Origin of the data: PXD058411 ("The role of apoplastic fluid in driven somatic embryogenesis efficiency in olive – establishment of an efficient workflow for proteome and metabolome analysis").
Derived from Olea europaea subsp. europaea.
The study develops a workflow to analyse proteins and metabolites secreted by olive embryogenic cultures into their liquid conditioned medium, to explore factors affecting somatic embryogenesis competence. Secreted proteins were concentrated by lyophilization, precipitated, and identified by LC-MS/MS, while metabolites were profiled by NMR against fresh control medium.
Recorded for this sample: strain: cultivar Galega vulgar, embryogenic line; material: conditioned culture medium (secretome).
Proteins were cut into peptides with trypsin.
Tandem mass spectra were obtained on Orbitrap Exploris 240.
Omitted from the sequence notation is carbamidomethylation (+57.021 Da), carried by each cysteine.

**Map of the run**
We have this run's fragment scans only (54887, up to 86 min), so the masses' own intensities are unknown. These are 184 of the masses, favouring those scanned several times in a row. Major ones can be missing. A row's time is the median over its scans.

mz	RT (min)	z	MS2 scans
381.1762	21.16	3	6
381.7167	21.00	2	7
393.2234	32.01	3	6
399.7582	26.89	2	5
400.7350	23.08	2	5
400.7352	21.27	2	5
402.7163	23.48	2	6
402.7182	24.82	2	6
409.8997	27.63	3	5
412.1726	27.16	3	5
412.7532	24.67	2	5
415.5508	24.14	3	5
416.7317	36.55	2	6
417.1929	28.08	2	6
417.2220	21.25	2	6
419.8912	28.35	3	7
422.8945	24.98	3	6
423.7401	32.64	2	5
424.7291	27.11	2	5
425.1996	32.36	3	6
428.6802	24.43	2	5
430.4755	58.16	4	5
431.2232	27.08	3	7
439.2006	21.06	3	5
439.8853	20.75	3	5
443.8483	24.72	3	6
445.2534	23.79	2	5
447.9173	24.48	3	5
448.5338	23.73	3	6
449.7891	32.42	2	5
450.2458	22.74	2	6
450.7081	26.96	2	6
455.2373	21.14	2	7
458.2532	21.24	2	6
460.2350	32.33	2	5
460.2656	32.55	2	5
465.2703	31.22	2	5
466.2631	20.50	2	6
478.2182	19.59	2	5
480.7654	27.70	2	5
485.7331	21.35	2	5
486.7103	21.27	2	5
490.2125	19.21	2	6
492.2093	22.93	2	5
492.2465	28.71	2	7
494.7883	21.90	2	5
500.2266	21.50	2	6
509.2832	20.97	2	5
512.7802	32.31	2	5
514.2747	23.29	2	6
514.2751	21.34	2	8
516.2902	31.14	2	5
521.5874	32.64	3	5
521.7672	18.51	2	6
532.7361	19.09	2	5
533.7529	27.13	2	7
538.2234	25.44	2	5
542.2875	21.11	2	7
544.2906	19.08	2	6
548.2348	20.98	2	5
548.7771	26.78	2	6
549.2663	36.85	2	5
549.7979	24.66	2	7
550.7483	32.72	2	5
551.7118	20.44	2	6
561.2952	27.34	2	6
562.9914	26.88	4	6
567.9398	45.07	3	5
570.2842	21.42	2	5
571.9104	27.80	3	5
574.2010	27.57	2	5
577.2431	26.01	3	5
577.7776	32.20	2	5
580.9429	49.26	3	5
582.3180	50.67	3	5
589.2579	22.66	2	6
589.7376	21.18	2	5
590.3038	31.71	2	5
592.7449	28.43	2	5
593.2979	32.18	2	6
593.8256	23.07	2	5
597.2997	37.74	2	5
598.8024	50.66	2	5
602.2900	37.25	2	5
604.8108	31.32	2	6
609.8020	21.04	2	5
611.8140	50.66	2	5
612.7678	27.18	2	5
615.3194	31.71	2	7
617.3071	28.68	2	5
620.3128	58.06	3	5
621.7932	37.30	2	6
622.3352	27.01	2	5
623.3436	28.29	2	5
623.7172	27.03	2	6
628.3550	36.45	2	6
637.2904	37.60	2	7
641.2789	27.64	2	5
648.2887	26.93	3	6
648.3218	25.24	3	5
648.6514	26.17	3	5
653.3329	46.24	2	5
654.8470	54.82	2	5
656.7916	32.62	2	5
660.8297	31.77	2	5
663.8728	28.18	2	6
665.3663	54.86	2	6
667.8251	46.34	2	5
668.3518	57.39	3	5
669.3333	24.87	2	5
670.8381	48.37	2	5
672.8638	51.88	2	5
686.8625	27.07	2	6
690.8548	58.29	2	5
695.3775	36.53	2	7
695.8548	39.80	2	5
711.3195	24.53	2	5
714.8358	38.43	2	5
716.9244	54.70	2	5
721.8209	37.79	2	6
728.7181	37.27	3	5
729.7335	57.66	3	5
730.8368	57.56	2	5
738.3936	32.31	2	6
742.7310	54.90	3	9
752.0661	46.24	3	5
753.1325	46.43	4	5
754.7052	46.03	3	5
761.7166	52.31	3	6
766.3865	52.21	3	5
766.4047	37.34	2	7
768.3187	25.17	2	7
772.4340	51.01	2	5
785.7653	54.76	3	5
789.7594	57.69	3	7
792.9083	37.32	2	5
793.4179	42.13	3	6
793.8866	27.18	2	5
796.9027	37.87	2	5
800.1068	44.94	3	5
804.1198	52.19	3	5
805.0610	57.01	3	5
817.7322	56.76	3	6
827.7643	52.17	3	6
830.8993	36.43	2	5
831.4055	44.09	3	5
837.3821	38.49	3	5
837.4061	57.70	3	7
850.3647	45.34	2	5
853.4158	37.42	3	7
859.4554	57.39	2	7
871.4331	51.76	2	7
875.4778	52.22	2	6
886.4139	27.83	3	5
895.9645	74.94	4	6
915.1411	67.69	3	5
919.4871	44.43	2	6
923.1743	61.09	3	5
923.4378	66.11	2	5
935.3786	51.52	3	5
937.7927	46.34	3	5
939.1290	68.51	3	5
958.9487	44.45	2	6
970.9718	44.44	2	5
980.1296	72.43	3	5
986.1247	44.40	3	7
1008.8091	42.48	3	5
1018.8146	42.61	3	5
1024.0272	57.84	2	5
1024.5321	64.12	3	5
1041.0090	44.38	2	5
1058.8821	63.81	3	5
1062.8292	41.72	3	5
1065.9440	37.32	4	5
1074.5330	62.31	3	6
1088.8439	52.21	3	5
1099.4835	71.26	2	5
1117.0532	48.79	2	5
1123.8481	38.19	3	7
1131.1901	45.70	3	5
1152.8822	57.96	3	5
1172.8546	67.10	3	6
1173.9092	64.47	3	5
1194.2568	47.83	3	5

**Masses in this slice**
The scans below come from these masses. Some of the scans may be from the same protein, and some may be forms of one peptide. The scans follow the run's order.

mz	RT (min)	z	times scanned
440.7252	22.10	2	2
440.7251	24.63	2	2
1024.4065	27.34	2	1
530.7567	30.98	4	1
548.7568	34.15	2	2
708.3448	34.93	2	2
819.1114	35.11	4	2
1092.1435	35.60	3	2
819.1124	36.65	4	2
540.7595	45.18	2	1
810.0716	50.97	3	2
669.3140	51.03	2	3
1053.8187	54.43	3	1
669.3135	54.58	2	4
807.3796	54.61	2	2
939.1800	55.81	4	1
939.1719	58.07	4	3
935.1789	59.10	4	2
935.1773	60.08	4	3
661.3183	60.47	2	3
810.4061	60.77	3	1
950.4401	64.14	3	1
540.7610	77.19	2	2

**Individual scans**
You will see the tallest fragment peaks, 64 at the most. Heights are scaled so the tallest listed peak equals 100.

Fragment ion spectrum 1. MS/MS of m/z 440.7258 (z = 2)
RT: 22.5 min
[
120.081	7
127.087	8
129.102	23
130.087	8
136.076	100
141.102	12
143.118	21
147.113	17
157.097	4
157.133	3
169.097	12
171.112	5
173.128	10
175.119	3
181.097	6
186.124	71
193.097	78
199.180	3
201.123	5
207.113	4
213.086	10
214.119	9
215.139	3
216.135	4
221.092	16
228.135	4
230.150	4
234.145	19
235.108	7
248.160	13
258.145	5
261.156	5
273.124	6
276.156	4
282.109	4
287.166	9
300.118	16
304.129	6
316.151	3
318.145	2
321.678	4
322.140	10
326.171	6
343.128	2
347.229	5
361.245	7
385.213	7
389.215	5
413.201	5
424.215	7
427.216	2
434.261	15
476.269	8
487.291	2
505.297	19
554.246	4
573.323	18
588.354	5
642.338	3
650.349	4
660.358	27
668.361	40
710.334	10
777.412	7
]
Suggested sequence: GYSPDITK [99%]
Source protein: Alpha-amylase (OLEA9_A107888, A0A8S0PKP6)
Matched peaks: 136.08 immonium Y, 193.10 a_2, 660.36 y_6, 129.10 y_1-H2O, 573.32 y_5, 147.11 y_1, 300.12 int SPD, 221.09 b_2, 248.16 y_2, 213.09 int PD, 287.17 y_5++, 130.09 y_1-NH3, 476.27 y_4, 361.25 y_3, 326.17 int PDI, 413.20 int SPDI, 230.15 y_2-H2O, 321.68 y_6-H2O++, 282.11 int SPD-H2O, 642.34 y_6-H2O, 215.14 int IT, 427.22 int PDIT
Probable second peptide in the scan: NVYASLSK/2 at m/z 441.24, with 214.12 b_2, 234.15 y_2, 347.23 y_3, 434.26 y_4, 505.30 y_5, 668.36 y_6

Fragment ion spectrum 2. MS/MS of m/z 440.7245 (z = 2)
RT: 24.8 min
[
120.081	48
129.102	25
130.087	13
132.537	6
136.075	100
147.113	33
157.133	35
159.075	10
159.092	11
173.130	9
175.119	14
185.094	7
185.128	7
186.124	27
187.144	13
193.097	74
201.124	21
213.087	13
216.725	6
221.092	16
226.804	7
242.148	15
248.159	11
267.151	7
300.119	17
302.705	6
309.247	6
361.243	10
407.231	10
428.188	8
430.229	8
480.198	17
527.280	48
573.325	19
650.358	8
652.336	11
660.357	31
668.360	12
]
Same precursor as scan 1, but 2 min later. Recurring here: scan 1's b_2, y_1, y_2, y_3, y_5 and y_6.
Suggested sequence: GYSPDITK [95%]
Source protein: Alpha-amylase (OLEA9_A107888, A0A8S0PKP6)
Matched peaks: 136.08 immonium Y, 193.10 a_2, 147.11 y_1, 660.36 y_6, 129.10 y_1-H2O, 573.33 y_5, 300.12 int SPD, 221.09 b_2, 213.09 int PD, 130.09 y_1-NH3, 248.16 y_2, 361.24 y_3

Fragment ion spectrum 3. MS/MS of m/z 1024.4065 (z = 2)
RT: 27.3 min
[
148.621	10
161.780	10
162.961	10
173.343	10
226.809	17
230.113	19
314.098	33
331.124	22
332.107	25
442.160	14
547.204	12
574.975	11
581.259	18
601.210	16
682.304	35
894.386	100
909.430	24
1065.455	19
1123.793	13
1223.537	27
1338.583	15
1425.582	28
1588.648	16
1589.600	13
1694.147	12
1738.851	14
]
Suggested sequence: DDTQYSDGTGNPDTGDDFK [90%]
Source protein: Alpha-amylase (OLEA9_A107888, A0A8S0PKP6)
Matched peaks: 894.39 y_8, 682.30 y_6, 314.10 b_3-H2O, 1425.58 y_14, 1223.54 y_12, 332.11 b_3, 331.12 int DGTG, 230.11 int TQ, 1065.46 y_10, 581.26 y_5, 601.21 int PDTGDD, 1588.65 y_15, 442.16 b_4-H2O

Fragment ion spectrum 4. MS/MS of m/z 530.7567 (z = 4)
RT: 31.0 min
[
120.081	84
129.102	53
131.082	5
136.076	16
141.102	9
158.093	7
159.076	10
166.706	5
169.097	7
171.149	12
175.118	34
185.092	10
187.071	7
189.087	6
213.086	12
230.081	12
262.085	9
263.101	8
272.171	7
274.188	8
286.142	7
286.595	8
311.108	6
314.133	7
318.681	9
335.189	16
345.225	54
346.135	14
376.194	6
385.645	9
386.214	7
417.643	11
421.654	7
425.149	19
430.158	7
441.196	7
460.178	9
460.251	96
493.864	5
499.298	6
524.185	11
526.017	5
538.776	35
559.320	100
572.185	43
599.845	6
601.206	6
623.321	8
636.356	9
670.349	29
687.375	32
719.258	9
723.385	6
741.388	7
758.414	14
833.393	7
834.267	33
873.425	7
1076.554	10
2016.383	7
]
Suggested sequence: PDTGDDFKPAPDIDHLNPR [99%]
Source protein: Alpha-amylase (OLEA9_A107888, A0A8S0PKP6)
Matched peaks: 120.08 immonium F, 538.78 y_9++, 175.12 y_1, 213.09 b_2, 185.09 a_2, 1076.55 y_9, 636.36 y_5, 318.68 y_5++, 314.13 b_3, 272.17 y_2, 286.14 a_3, 441.20 int PDID, 158.09 y_1-NH3, 386.21 y_3, 376.19 y_6++, 499.30 y_4, 601.21 b_6

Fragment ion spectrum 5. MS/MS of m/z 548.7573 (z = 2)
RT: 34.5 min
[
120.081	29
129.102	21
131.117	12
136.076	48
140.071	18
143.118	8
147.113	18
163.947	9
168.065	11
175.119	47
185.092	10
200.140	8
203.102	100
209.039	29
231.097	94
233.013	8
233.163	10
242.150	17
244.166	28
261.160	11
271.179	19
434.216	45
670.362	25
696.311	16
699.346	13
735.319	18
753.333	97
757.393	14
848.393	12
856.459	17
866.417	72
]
Suggested sequence: TEIGFDGW[Oxidation]R [75%] / something else [25%]
Source protein: Alpha-amylase (OLEA9_A107888, A0A8S0PKP6), if the peptide is right
Matched peaks: 203.10 a_2, 753.33 y_6, 231.10 b_2, 866.42 y_7, 175.12 y_1, 434.22 y_3, 120.08 immonium F, 735.32 y_6-H2O, 696.31 y_5

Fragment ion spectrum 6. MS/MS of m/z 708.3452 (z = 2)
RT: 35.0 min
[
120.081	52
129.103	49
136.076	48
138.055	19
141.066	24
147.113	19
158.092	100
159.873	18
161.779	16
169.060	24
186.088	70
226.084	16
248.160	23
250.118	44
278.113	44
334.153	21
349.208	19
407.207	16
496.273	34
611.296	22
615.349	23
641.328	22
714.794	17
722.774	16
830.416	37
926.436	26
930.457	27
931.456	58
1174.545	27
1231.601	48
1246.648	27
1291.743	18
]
Suggested sequence: NAGGSVTAFDFTTK [99%]
Source protein: Alpha-amylase (OLEA9_A107888, A0A8S0PKP6)
Matched peaks: 158.09 a_2, 186.09 b_2, 120.08 immonium F, 129.10 y_1-H2O, 496.27 y_4, 930.46 y_8, 169.06 b_2-NH3, 248.16 y_2, 147.11 y_1, 349.21 y_3, 226.08 b_3-NH3

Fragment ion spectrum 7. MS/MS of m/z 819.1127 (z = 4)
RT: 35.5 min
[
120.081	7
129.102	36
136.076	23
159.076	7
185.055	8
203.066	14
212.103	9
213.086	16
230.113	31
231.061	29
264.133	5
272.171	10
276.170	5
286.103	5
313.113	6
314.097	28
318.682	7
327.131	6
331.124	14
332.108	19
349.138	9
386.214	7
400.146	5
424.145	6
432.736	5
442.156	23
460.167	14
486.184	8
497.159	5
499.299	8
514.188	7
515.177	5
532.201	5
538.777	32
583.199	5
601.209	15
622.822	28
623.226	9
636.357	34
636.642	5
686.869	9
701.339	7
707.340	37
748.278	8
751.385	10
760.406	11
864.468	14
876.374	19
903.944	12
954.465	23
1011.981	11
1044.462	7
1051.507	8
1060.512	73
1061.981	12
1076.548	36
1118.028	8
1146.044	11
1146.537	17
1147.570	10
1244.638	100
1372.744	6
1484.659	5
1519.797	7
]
Against scan 4, the neutral mass is about 1153.42 Da heavier. The peaks in common include scan 4's y_2, y_3, y_4, y_5, y_5++, y_9 and y_9++.
Suggested sequence: DDTQYSDGTGNPDTGDDFKPAPDIDHLNPR [99%]
Source protein: Alpha-amylase (OLEA9_A107888, A0A8S0PKP6)
Matched peaks: 1244.64 y_11, 1060.51 y_19++, 707.34 y_19+++, 1076.55 y_9, 636.36 y_5, 538.78 y_9++, 230.11 int TQ, 231.06 b_2, 622.82 y_11++, 314.10 b_3-H2O, 442.16 b_4-H2O, 954.47 y_17++, 136.08 immonium Y, 332.11 b_3, 1146.54 y_21++ isotope, 213.09 int PD, 601.21 int PDTGDD, 331.12 int DGTG, 460.17 b_4, 864.47 y_7, 203.07 a_2, 903.94 y_16++, 760.41 y_13++, 1146.04 y_21++, 1011.98 y_18++, 751.39 y_6, 272.17 y_2, 212.10 int NP, 623.23 b_5, 686.87 y_12++, 1051.51 y_19-H2O++, 499.30 y_4, 486.18 int PDTGD, 386.21 y_3, 1519.80 y_13, 159.08 int GT, 120.08 immonium F, 318.68 y_5++, 327.13 int NPD, 1372.74 y_12, 276.17 int FK, 636.64 y_17+++, 432.74 y_7++

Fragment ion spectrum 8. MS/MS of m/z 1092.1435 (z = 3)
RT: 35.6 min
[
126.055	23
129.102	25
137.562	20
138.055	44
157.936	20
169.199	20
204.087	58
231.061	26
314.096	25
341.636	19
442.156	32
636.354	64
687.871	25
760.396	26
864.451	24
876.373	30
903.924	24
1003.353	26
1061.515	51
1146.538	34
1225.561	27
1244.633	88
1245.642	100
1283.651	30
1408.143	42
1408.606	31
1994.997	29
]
Relative to scan 7, this peptide measures about 0.99 Da heavier. Recurring here: that scan's b_2, y_5, y_11, y_13++ and y_16++. Moved by the same mass, divided by the ion's charge: scan 7's y_21++ to 1146.54.
Suggested sequence: DDTQYSDGTGN[Deamidated]PDTGDDFKPAPDIDHLNPR [75%] / something else [25%]
Source protein: Alpha-amylase (OLEA9_A107888, A0A8S0PKP6), if the peptide is right
Matched peaks: 1245.64 y_11 isotope, 1244.63 y_11, 636.35 y_5, 1408.14 y_26++, 1146.54 y_21++, 442.16 b_4-H2O, 1225.56 y_23++, 760.40 y_13++, 231.06 b_2, 314.10 b_3-H2O, 903.92 y_16++

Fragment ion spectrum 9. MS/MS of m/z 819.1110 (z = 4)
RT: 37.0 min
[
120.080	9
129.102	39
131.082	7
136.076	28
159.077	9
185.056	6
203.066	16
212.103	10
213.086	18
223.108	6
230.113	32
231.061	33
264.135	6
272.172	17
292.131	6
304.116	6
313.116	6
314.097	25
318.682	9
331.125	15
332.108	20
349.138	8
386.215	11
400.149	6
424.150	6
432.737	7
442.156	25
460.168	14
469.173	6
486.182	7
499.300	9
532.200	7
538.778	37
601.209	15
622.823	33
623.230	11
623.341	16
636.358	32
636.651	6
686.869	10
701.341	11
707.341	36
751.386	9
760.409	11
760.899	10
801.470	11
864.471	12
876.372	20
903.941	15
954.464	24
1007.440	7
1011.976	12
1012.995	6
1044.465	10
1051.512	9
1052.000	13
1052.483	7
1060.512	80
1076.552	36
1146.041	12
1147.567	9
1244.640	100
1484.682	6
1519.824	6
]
The same precursor as scan 7, but 2 min later. Shared peaks include scan 7's y_13++, y_16++, y_17++, y_17+++, y_18++, y_19++, y_19+++ and y_21++.
Suggested sequence: DDTQYSDGTGNPDTGDDFKPAPDIDHLNPR [99%]
Source protein: Alpha-amylase (OLEA9_A107888, A0A8S0PKP6)
Matched peaks: 1244.64 y_11, 1060.51 y_19++, 538.78 y_9++, 1076.55 y_9, 707.34 y_19+++, 231.06 b_2, 622.82 y_11++, 230.11 int TQ, 636.36 y_5, 136.08 immonium Y, 442.16 b_4-H2O, 314.10 b_3-H2O, 954.46 y_17++, 332.11 b_3, 213.09 int PD, 272.17 y_2, 203.07 a_2, 601.21 int PDTGDD, 903.94 y_16++, 331.13 int DGTG, 460.17 b_4, 1052.00 y_19-NH3++, 864.47 y_7, 1011.98 y_18++, 1146.04 y_21++, 760.41 y_13++, 623.23 b_5, 386.22 y_3, 212.10 int NP, 686.87 y_12++, 318.68 y_5++, 120.08 immonium F, 1051.51 y_19-H2O++, 159.08 int GT, 751.39 y_6, 499.30 y_4, 486.18 int PDTGD, 432.74 y_7++, 131.08 int GT-CO, 636.65 y_17+++, 264.14 int QY-CO, 304.12 a_3, 292.13 int QY

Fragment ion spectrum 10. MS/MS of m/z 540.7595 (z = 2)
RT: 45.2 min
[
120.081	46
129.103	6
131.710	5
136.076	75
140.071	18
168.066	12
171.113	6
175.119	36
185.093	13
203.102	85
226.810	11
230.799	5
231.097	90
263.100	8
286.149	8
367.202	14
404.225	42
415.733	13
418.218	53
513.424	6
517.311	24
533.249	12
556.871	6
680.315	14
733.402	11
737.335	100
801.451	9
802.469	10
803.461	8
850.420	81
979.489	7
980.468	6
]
Suggested sequence: TEIGFDGWR [99%]
Source protein: Alpha-amylase (OLEA9_A107888, A0A8S0PKP6)
Matched peaks: 737.34 y_6, 231.10 b_2, 203.10 a_2, 850.42 y_7, 418.22 y_3, 120.08 immonium F, 175.12 y_1, 680.32 y_5, 533.25 y_4, 263.10 int FD, 171.11 int IG

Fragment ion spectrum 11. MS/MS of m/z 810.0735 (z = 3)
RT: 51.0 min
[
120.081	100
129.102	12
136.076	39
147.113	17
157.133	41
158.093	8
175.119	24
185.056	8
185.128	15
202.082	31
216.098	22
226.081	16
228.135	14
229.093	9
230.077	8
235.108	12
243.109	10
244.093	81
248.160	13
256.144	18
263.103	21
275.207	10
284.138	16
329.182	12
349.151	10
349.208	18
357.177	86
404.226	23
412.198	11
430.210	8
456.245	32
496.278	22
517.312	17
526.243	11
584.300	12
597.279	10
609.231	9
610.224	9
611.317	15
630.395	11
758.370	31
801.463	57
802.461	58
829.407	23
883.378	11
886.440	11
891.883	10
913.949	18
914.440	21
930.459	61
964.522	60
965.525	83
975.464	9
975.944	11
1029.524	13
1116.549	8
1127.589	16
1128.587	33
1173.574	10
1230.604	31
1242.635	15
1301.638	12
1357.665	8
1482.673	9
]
Suggested sequence: NELVQWIQNAGGSVTAFDFTTK with an M+2 precursor [95%]
Source protein: Alpha-amylase (OLEA9_A107888, A0A8S0PKP6)
Matched peaks: 120.08 immonium F, 357.18 b_3, 244.09 b_2, 930.46 y_8, 456.25 b_4, 202.08 int GGS, 758.37 y_6, 1230.60 y_12, 829.41 y_7, 496.28 y_4, 216.10 a_2, 263.10 int FD, 349.21 y_3, 147.11 y_1, 226.08 b_2-H2O, 228.14 int VQ, 248.16 y_2, 1029.52 y_9, 329.18 a_3, 584.30 b_5, 1301.64 y_13, 235.11 int FD-CO, 129.10 y_1-H2O, 1173.57 y_11, 243.11 int QN, 1116.55 y_10

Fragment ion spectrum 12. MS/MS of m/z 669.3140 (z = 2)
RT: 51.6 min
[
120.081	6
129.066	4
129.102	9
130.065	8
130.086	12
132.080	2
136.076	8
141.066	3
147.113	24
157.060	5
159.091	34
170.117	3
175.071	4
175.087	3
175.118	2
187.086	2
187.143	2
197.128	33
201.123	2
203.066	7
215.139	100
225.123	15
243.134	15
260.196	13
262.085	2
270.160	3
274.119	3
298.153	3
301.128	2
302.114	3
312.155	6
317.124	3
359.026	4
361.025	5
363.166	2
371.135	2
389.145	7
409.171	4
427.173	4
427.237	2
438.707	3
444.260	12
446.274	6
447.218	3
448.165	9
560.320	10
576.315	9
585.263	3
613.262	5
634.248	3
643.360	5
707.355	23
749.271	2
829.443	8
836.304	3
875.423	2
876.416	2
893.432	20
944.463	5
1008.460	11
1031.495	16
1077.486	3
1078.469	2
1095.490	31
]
Suggested sequence: ELSDWM[Oxidation]NWLK [99%]
Source protein: Alpha-amylase (OLEA9_A107888, A0A8S0PKP6)
Matched peaks: 215.14 a_2, 159.09 immonium W, 1095.49 y_8, 147.11 y_1, 707.36 y_5, 893.43 y_6, 1031.50 y_8-CH4SO, 243.13 b_2, 225.12 b_2-H2O, 260.20 y_2, 130.09 y_1-NH3, 1008.46 y_7, 560.32 y_4, 129.10 y_1-H2O, 448.17 int WM[Oxidation]N, 203.07 int SD, 389.15 int SDW, 312.16 b_3-H2O, 446.27 y_3, 944.46 y_7-CH4SO, 643.36 y_5-CH4SO, 613.26 b_5-H2O, 175.07 int SD-CO, 274.12 int DW-CO, 447.22 y_6++, 302.11 int DW, 438.71 y_6-NH3++, 634.25 int WM[Oxidation]NW, 1077.49 y_8-H2O, 301.13 int NW, 1078.47 y_8-NH3, 262.09 int M[Oxidation]N, 371.14 int SDW-H2O, 201.12 int LS

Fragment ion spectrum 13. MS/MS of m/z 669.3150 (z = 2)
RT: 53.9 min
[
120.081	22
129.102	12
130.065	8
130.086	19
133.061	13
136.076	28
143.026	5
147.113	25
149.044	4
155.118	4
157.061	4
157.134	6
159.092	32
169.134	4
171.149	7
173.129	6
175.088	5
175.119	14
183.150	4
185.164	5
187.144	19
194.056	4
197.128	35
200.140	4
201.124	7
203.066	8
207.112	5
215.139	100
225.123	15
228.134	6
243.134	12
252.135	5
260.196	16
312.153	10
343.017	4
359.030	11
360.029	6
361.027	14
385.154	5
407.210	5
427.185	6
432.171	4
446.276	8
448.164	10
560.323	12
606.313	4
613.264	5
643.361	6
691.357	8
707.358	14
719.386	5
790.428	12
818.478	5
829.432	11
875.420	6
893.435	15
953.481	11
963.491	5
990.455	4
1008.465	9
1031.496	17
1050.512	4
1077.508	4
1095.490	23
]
Same precursor as scan 12, but 2 min later. Shared peaks include that scan's y_1, y_2, y_3, y_4, y_5, y_6, y_7 and y_8.
Suggested sequence: ELSDWM[Oxidation]NWLK [99%]
Source protein: Alpha-amylase (OLEA9_A107888, A0A8S0PKP6)
Matched peaks: 215.14 a_2, 159.09 immonium W, 147.11 y_1, 1095.49 y_8, 130.09 y_1-NH3, 1031.50 y_8-CH4SO, 260.20 y_2, 893.44 y_6, 225.12 b_2-H2O, 707.36 y_5, 129.10 y_1-H2O, 560.32 y_4, 243.13 b_2, 829.43 y_6-CH4SO, 312.15 b_3-H2O, 448.16 int WM[Oxidation]N, 1008.47 y_7, 446.28 y_3, 203.07 int SD, 201.12 int LS, 643.36 y_5-CH4SO, 427.19 b_4-H2O, 173.13 int LS-CO, 613.26 b_5-H2O, 990.46 y_7-H2O

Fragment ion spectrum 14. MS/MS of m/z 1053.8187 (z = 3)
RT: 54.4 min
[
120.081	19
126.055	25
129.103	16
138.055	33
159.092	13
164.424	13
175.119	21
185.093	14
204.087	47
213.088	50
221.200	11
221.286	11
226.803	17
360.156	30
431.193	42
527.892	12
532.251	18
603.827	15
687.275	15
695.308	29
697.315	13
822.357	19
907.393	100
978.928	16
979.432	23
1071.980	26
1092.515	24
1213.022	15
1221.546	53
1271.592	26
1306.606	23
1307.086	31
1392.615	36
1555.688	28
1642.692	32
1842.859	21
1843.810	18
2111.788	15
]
Suggested sequence: TSPDFAVGELWNSLSYGQDGKPDYNQDR [90%]
Source protein: Alpha-amylase (OLEA9_A107888, A0A8S0PKP6)
Matched peaks: 907.39 y_7, 1221.55 y_21++, 213.09 int PD, 431.19 int PDFA, 1392.62 y_12, 1642.69 y_14, 360.16 int PDF, 695.31 y_5, 1555.69 y_13, 1071.98 y_18++, 1092.52 y_9, 979.43 y_17++ isotope, 1306.61 y_23++, 1842.86 y_16, 175.12 y_1, 120.08 immonium F, 532.25 y_4, 978.93 y_17++, 1213.02 y_21-NH3++, 185.09 int SP, 159.09 immonium W

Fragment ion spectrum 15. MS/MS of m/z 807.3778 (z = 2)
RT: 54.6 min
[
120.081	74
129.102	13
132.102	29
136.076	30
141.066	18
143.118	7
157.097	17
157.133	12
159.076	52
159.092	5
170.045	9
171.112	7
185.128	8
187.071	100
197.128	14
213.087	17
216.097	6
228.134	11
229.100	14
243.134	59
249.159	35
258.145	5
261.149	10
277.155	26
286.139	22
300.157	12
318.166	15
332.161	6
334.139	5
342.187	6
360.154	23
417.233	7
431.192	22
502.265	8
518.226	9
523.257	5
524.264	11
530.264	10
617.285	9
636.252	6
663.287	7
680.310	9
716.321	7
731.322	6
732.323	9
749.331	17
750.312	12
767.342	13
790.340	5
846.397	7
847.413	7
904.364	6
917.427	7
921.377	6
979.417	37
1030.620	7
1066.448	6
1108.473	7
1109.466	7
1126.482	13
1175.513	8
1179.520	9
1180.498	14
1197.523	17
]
Suggested sequence: IYMGNTSPDFAVGEL [99%]
Source protein: Alpha-amylase (OLEA9_A107888, A0A8S0PKP6)
Matched peaks: 187.07 int GE, 120.08 immonium F, 243.13 y_2-H2O, 159.08 int GE-CO, 979.42 b_9, 249.16 a_2, 136.08 immonium Y, 132.10 y_1, 277.16 b_2, 360.15 int PDF, 431.19 int PDFA, 286.14 int TSP, 213.09 int PD, 1197.52 b_11, 157.10 int VG, 749.33 b_7-H2O, 318.17 y_3, 1180.50 b_11-NH3, 129.10 int VG-CO, 1126.48 b_10, 767.34 b_7, 300.16 y_3-H2O, 750.31 b_7-NH3, 228.13 int AVG, 261.15 y_2, 530.26 int PDFAV, 1179.52 b_11-H2O, 680.31 b_6, 171.11 int AV, 847.41 y_8, 1109.47 b_10-NH3, 663.29 b_6-NH3, 417.23 y_4, 143.12 int AV-CO, 1108.47 b_10-H2O, 216.10 int NT, 334.14 int DFA

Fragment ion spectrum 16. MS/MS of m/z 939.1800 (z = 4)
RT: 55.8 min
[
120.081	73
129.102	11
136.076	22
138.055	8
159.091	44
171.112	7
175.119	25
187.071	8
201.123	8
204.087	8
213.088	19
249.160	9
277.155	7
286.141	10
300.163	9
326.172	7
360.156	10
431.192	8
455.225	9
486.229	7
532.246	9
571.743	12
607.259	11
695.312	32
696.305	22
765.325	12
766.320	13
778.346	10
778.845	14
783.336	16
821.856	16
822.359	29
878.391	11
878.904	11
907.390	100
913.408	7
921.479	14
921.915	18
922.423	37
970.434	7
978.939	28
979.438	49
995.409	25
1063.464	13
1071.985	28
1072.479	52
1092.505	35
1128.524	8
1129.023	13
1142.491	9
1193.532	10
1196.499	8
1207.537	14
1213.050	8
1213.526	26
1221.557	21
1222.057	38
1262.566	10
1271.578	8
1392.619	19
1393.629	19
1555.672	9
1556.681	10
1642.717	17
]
Compared with scan 14, this peptide measures about 594.26 Da heavier. Shared peaks include scan 14's y_7, y_9, y_12, y_13, y_14, y_17++, y_18++ and y_21++.
Suggested sequence: IYM[Oxidation]GNTSPDFAVGELWNSLSYGQDGKPDYNQDR [99%]
Source protein: Alpha-amylase (OLEA9_A107888, A0A8S0PKP6)
Matched peaks: 907.39 y_7, 120.08 immonium F, 1072.48 y_18++ isotope, 979.44 y_17++ isotope, 159.09 immonium W, 1222.06 y_21++ isotope, 922.42 y_16++ isotope, 1092.51 y_9, 695.31 y_5, 822.36 y_14++ isotope, 978.94 y_17++, 1071.99 y_18++, 1213.53 b_11, 175.12 y_1, 995.41 b_9, 136.08 immonium Y, 696.31 b_6, 1221.56 y_21++, 213.09 int PD, 1393.63 y_12 isotope, 1392.62 y_12, 921.92 y_16++, 1642.72 y_14, 783.34 b_7, 821.86 y_14++, 1207.54 y_10, 778.85 y_13++ isotope, 1129.02 y_19++ isotope, 766.32 b_7-NH3, 1063.46 y_18-NH3++, 765.33 b_7-H2O, 878.39 y_15++, 286.14 int TSP, 778.35 y_13++, 1556.68 y_13 isotope, 360.16 int PDF, 1262.57 y_22-NH3++, 532.25 y_4, 1555.67 y_13, 1142.49 b_10, 249.16 a_2, 431.19 int PDFA, 1213.05 y_21-NH3++, 201.12 int SL, 1128.52 y_19++, 187.07 int GE, 1196.50 b_11-NH3, 171.11 int AV, 970.43 y_17-NH3++, 277.16 b_2, 913.41 y_16-NH3++

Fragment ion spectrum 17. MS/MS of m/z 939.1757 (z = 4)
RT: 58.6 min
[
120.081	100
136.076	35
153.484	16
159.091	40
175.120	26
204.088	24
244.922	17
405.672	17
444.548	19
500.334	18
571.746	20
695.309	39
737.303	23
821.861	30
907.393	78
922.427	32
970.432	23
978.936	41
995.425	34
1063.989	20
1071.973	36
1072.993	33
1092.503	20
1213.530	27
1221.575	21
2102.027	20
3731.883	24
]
Same precursor as scan 16, but 3 min later. The peaks in common include scan 16's y_1, y_5, y_7, y_9, y_14++, y_17++, y_18++ and y_21++.
Suggested sequence: IYM[Oxidation]GNTSPDFAVGELWNSLSYGQDGKPDYNQDR [90%]
Source protein: Alpha-amylase (OLEA9_A107888, A0A8S0PKP6)
Matched peaks: 120.08 immonium F, 907.39 y_7, 978.94 y_17++, 159.09 immonium W, 695.31 y_5, 1071.97 y_18++, 136.08 immonium Y, 995.43 b_9, 821.86 y_14++, 1213.53 b_11, 175.12 y_1, 970.43 y_17-NH3++, 1221.58 y_21++, 1092.50 y_9, 405.67 y_6++

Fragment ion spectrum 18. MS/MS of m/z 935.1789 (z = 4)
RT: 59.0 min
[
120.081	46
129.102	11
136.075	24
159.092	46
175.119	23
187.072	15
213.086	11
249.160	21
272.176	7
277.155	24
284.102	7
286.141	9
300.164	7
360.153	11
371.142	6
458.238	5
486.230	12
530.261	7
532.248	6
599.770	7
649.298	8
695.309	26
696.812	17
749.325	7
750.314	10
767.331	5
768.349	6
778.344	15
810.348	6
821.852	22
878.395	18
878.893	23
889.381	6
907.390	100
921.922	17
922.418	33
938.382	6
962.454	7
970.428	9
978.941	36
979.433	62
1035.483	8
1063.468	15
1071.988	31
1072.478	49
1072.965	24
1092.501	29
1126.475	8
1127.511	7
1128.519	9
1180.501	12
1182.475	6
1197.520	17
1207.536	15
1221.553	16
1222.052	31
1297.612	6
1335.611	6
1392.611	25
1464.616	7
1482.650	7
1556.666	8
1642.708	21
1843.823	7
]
Relative to scan 17, this peptide measures about 15.99 Da lighter. The peaks in common include that scan's y_1, y_5, y_7, y_9, y_14++, y_17++, y_18++ and y_21++. Shifted by that mass: that scan's b_9 to 979.43, b_11 to 1197.52.
Suggested sequence: IYMGNTSPDFAVGELWNSLSYGQDGKPDYNQDR [99%]
Source protein: Alpha-amylase (OLEA9_A107888, A0A8S0PKP6)
Matched peaks: 907.39 y_7, 979.43 b_9, 159.09 immonium W, 120.08 immonium F, 978.94 y_17++, 922.42 y_16++ isotope, 1222.05 y_21++ isotope, 1071.99 y_18++, 1092.50 y_9, 695.31 y_5, 1392.61 y_12, 277.16 b_2, 136.08 immonium Y, 175.12 y_1, 878.89 y_15++ isotope, 821.85 y_14++, 1642.71 y_14, 249.16 a_2, 878.40 y_15++, 696.81 y_12++, 1197.52 b_11, 921.92 y_16++, 1221.55 y_21++, 1063.47 y_18-NH3++, 187.07 int GE, 778.34 y_13++, 1207.54 y_10, 1180.50 b_11-NH3, 213.09 int PD, 360.15 int PDF, 750.31 b_7-NH3, 1128.52 y_19++, 286.14 int TSP, 970.43 y_17-NH3++, 1126.48 b_10, 1035.48 y_8, 1482.65 b_14, 530.26 int PDFAV, 749.33 b_7-H2O, 1335.61 y_11, 889.38 y_7-H2O, 1297.61 y_23-H2O++, 810.35 y_6, 532.25 y_4, 767.33 b_7

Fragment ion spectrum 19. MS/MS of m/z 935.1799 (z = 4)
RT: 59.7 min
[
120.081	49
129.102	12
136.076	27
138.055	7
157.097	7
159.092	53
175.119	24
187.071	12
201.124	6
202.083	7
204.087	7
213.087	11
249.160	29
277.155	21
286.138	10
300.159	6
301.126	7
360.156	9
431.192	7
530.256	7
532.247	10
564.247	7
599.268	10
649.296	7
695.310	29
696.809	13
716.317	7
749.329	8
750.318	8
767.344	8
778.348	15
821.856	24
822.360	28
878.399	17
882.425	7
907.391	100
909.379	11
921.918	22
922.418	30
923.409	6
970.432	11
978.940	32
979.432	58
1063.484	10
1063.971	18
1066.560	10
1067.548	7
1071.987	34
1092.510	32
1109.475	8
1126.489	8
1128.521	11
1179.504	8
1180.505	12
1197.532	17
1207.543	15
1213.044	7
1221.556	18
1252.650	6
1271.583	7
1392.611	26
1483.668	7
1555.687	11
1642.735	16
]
Same precursor as scan 18. Shared peaks include that scan's y_14, y_14++, y_15++, y_16++, y_17++, y_18++, y_19++ and y_21++.
Suggested sequence: IYMGNTSPDFAVGELWNSLSYGQDGKPDYNQDR [99%]
Source protein: Alpha-amylase (OLEA9_A107888, A0A8S0PKP6)
Matched peaks: 907.39 y_7, 979.43 b_9, 159.09 immonium W, 120.08 immonium F, 1071.99 y_18++, 1092.51 y_9, 978.94 y_17++, 922.42 y_16++ isotope, 249.16 a_2, 695.31 y_5, 822.36 y_14++ isotope, 136.08 immonium Y, 1392.61 y_12, 175.12 y_1, 821.86 y_14++, 921.92 y_16++, 277.16 b_2, 1221.56 y_21++, 1197.53 b_11, 878.40 y_15++, 1642.74 y_14, 1207.54 y_10, 778.35 y_13++, 696.81 y_12++, 187.07 int GE, 129.10 int VG-CO, 1180.51 b_11-NH3, 970.43 y_17-NH3++, 1555.69 y_13, 213.09 int PD, 1128.52 y_19++, 286.14 int TSP, 1063.48 y_18-NH3++, 532.25 y_4, 360.16 int PDF, 1126.49 b_10, 750.32 b_7-NH3, 749.33 b_7-H2O, 767.34 b_7, 1109.48 b_10-NH3, 1179.50 b_11-H2O, 431.19 int PDFA, 202.08 int NS, 157.10 int VG, 1213.04 y_21-NH3++, 201.12 int SL

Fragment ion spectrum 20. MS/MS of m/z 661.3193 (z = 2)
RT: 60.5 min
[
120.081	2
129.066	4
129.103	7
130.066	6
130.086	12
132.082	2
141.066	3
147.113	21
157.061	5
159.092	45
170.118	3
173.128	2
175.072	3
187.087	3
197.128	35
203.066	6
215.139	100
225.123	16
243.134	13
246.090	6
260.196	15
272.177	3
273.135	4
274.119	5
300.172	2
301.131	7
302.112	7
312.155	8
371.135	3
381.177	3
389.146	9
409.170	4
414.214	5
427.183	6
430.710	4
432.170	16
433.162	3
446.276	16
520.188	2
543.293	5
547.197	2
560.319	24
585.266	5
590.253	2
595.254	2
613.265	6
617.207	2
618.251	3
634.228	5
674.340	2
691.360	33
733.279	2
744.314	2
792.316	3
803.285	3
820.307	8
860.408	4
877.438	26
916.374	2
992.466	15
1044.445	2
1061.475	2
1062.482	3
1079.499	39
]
Relative to scan 12, the neutral mass is about 15.99 Da lighter. Shared peaks include scan 12's b_2, y_1, y_2, y_3 and y_4. Shifted by that mass: scan 12's y_5 to 691.36, y_6 to 877.44, y_7 to 992.47, y_8 to 1079.50.
Suggested sequence: ELSDWMNWLK [99%]
Source protein: Alpha-amylase (OLEA9_A107888, A0A8S0PKP6)
Matched peaks: 215.14 a_2, 159.09 immonium W, 1079.50 y_8, 691.36 y_5, 877.44 y_6, 560.32 y_4, 147.11 y_1, 225.12 b_2-H2O, 432.17 int WMN, 446.28 y_3, 992.47 y_7, 260.20 y_2, 243.13 b_2, 130.09 y_1-NH3, 389.15 int SDW, 312.16 b_3-H2O, 129.10 y_1-H2O, 301.13 int NW, 302.11 int DW, 613.27 b_5-H2O, 203.07 int SD, 427.18 b_4-H2O, 246.09 int MN, 274.12 int DW-CO, 414.21 int NWL, 543.29 y_4-NH3, 430.71 y_6-NH3++, 860.41 y_6-NH3, 273.14 int NW-CO, 175.07 int SD-CO, 272.18 int WL-CO, 371.14 int SDW-H2O, 618.25 int WMNW, 547.20 int DWMN, 520.19 int SDWM, 300.17 int WL

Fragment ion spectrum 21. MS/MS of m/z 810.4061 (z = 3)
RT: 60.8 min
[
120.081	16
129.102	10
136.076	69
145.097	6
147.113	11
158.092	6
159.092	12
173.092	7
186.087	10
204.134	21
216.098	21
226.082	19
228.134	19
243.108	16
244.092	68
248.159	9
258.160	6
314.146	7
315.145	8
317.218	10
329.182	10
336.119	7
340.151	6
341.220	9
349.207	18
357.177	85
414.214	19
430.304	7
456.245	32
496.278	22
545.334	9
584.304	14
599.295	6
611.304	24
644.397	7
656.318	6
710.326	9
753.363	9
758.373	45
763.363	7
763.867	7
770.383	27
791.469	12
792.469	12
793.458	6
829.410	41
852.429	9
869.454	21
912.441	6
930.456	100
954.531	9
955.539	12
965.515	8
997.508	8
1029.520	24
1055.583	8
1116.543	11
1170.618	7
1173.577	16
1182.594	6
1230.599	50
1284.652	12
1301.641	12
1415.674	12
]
Suggested sequence: NELVQWIQNAGGSVTAFDFTTK with an M+3 precursor [65%] / NELVQWIQ[Deamidated]NAGGSVTAFDFTTK with an M+2 precursor [20%] / NELVQWIQN[Deamidated]AGGSVTAFDFTTK with an M+2 precursor [10%]
The 1 Da shift has two readings: isotope or deamidation.
Source protein: Alpha-amylase (OLEA9_A107888, A0A8S0PKP6)
Matched peaks for the first candidate: 930.46 y_8, 357.18 b_3, 244.09 b_2, 1230.60 y_12, 758.37 y_6, 829.41 y_7, 456.25 b_4, 770.38 b_6, 611.30 y_5, 1029.52 y_9, 496.28 y_4, 216.10 a_2, 228.13 int VQ, 414.21 int VQW, 226.08 b_2-H2O, 349.21 y_3, 120.08 immonium F, 243.11 int QN, 1173.58 y_11, 584.30 b_5, 1301.64 y_13, 159.09 immonium W, 1415.67 y_14, 147.11 y_1, 186.09 int NA, 129.10 y_1-H2O, 329.18 a_3, 248.16 y_2, 341.22 int LVQ, 753.36 b_6-NH3, 315.15 int QW, 763.87 y_15-NH3++, 763.36 y_15-H2O++, 173.09 int TA, 314.15 int QNA, 158.09 int NA-CO, 145.10 int TA-CO, 912.44 y_8-H2O, 340.15 b_3-NH3

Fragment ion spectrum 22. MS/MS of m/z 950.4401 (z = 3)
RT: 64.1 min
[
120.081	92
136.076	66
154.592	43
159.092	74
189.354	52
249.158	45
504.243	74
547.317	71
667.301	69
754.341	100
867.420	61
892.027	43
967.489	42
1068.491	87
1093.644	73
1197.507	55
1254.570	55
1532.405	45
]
Compared with scan 19, this peptide measures about 888.39 Da lighter. Recurring here: that scan's b_11. Shifted by that mass: that scan's y_13 to 667.30 (y_6 here), y_14 to 754.34 (y_7 here).
Suggested sequence: IYMGNTSPDFAVGELWNSLSYGQDGK [90%]
Source protein: Alpha-amylase (OLEA9_A107888, A0A8S0PKP6)
Matched peaks: 754.34 y_7, 120.08 immonium F, 1068.49 y_10, 504.24 y_5, 159.09 immonium W, 667.30 y_6, 136.08 immonium Y, 867.42 y_8, 1197.51 b_11, 1254.57 y_11, 249.16 a_2

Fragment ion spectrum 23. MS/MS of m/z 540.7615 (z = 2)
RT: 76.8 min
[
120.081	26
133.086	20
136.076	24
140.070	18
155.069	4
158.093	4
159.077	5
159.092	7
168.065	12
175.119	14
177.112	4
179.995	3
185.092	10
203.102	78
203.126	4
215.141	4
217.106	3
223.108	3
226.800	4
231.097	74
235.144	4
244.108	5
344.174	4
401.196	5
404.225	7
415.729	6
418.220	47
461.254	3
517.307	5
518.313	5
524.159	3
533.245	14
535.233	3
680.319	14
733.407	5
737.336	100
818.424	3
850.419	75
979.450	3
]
Same precursor as scan 10, but 32 min later. The peaks in common include that scan's b_2, y_1, y_3, y_4, y_5, y_6 and y_7.
Suggested sequence: TEIGFDGWR [99%]
Source protein: Alpha-amylase (OLEA9_A107888, A0A8S0PKP6)
Matched peaks: 737.34 y_6, 203.10 a_2, 850.42 y_7, 231.10 b_2, 418.22 y_3, 120.08 immonium F, 175.12 y_1, 533.25 y_4, 680.32 y_5, 159.09 immonium W, 244.11 int GW, 344.17 y_2-NH3, 158.09 y_1-NH3

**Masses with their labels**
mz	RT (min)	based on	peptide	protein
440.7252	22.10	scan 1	GYSPDITK	Alpha-amylase (A0A8S0PKP6)
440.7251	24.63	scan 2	GYSPDITK	Alpha-amylase (A0A8S0PKP6)
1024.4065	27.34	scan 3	DDTQYSDGTGNPDTGDDFK	Alpha-amylase (A0A8S0PKP6)
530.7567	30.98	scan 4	PDTGDDFKPAPDIDHLNPR	Alpha-amylase (A0A8S0PKP6)
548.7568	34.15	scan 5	TEIGFDGW[Oxidation]R (uncertain)	Alpha-amylase (A0A8S0PKP6), if the peptide is right
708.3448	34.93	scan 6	NAGGSVTAFDFTTK	Alpha-amylase (A0A8S0PKP6)
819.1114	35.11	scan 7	DDTQYSDGTGNPDTGDDFKPAPDIDHLNPR	Alpha-amylase (A0A8S0PKP6)
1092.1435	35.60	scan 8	DDTQYSDGTGN[Deamidated]PDTGDDFKPAPDIDHLNPR (uncertain)	Alpha-amylase (A0A8S0PKP6), if the peptide is right
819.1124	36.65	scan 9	DDTQYSDGTGNPDTGDDFKPAPDIDHLNPR	Alpha-amylase (A0A8S0PKP6)
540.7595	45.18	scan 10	TEIGFDGWR	Alpha-amylase (A0A8S0PKP6)
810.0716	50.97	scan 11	NELVQWIQNAGGSVTAFDFTTK with an M+2 precursor	Alpha-amylase (A0A8S0PKP6)
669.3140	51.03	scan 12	ELSDWM[Oxidation]NWLK	Alpha-amylase (A0A8S0PKP6)
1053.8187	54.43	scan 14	TSPDFAVGELWNSLSYGQDGKPDYNQDR	Alpha-amylase (A0A8S0PKP6)
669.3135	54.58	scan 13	ELSDWM[Oxidation]NWLK	Alpha-amylase (A0A8S0PKP6)
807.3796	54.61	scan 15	IYMGNTSPDFAVGEL	Alpha-amylase (A0A8S0PKP6)
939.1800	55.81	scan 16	IYM[Oxidation]GNTSPDFAVGELWNSLSYGQDGKPDYNQDR	Alpha-amylase (A0A8S0PKP6)
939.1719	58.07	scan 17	IYM[Oxidation]GNTSPDFAVGELWNSLSYGQDGKPDYNQDR	Alpha-amylase (A0A8S0PKP6)
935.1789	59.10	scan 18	IYMGNTSPDFAVGELWNSLSYGQDGKPDYNQDR	Alpha-amylase (A0A8S0PKP6)
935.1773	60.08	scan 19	IYMGNTSPDFAVGELWNSLSYGQDGKPDYNQDR	Alpha-amylase (A0A8S0PKP6)
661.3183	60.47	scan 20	ELSDWMNWLK	Alpha-amylase (A0A8S0PKP6)
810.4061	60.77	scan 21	NELVQWIQNAGGSVTAFDFTTK with an M+3 precursor (uncertain)	Alpha-amylase (A0A8S0PKP6)
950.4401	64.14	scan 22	IYMGNTSPDFAVGELWNSLSYGQDGK	Alpha-amylase (A0A8S0PKP6)
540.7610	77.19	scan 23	TEIGFDGWR	Alpha-amylase (A0A8S0PKP6)

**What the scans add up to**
- Scans 1, 2, 3, 4, 6, 7, 9, 10, 11, 12, 13, 14, 15, 16, 17, 18, 19, 20, 21, 22 and 23: 12 peptides of Alpha-amylase (OLEA9_A107888, A0A8S0PKP6). These scans cover residues 150-179, 183-201, 207-247 and 250-271 of its 426 residues. Scans 5 and 8 may belong here too.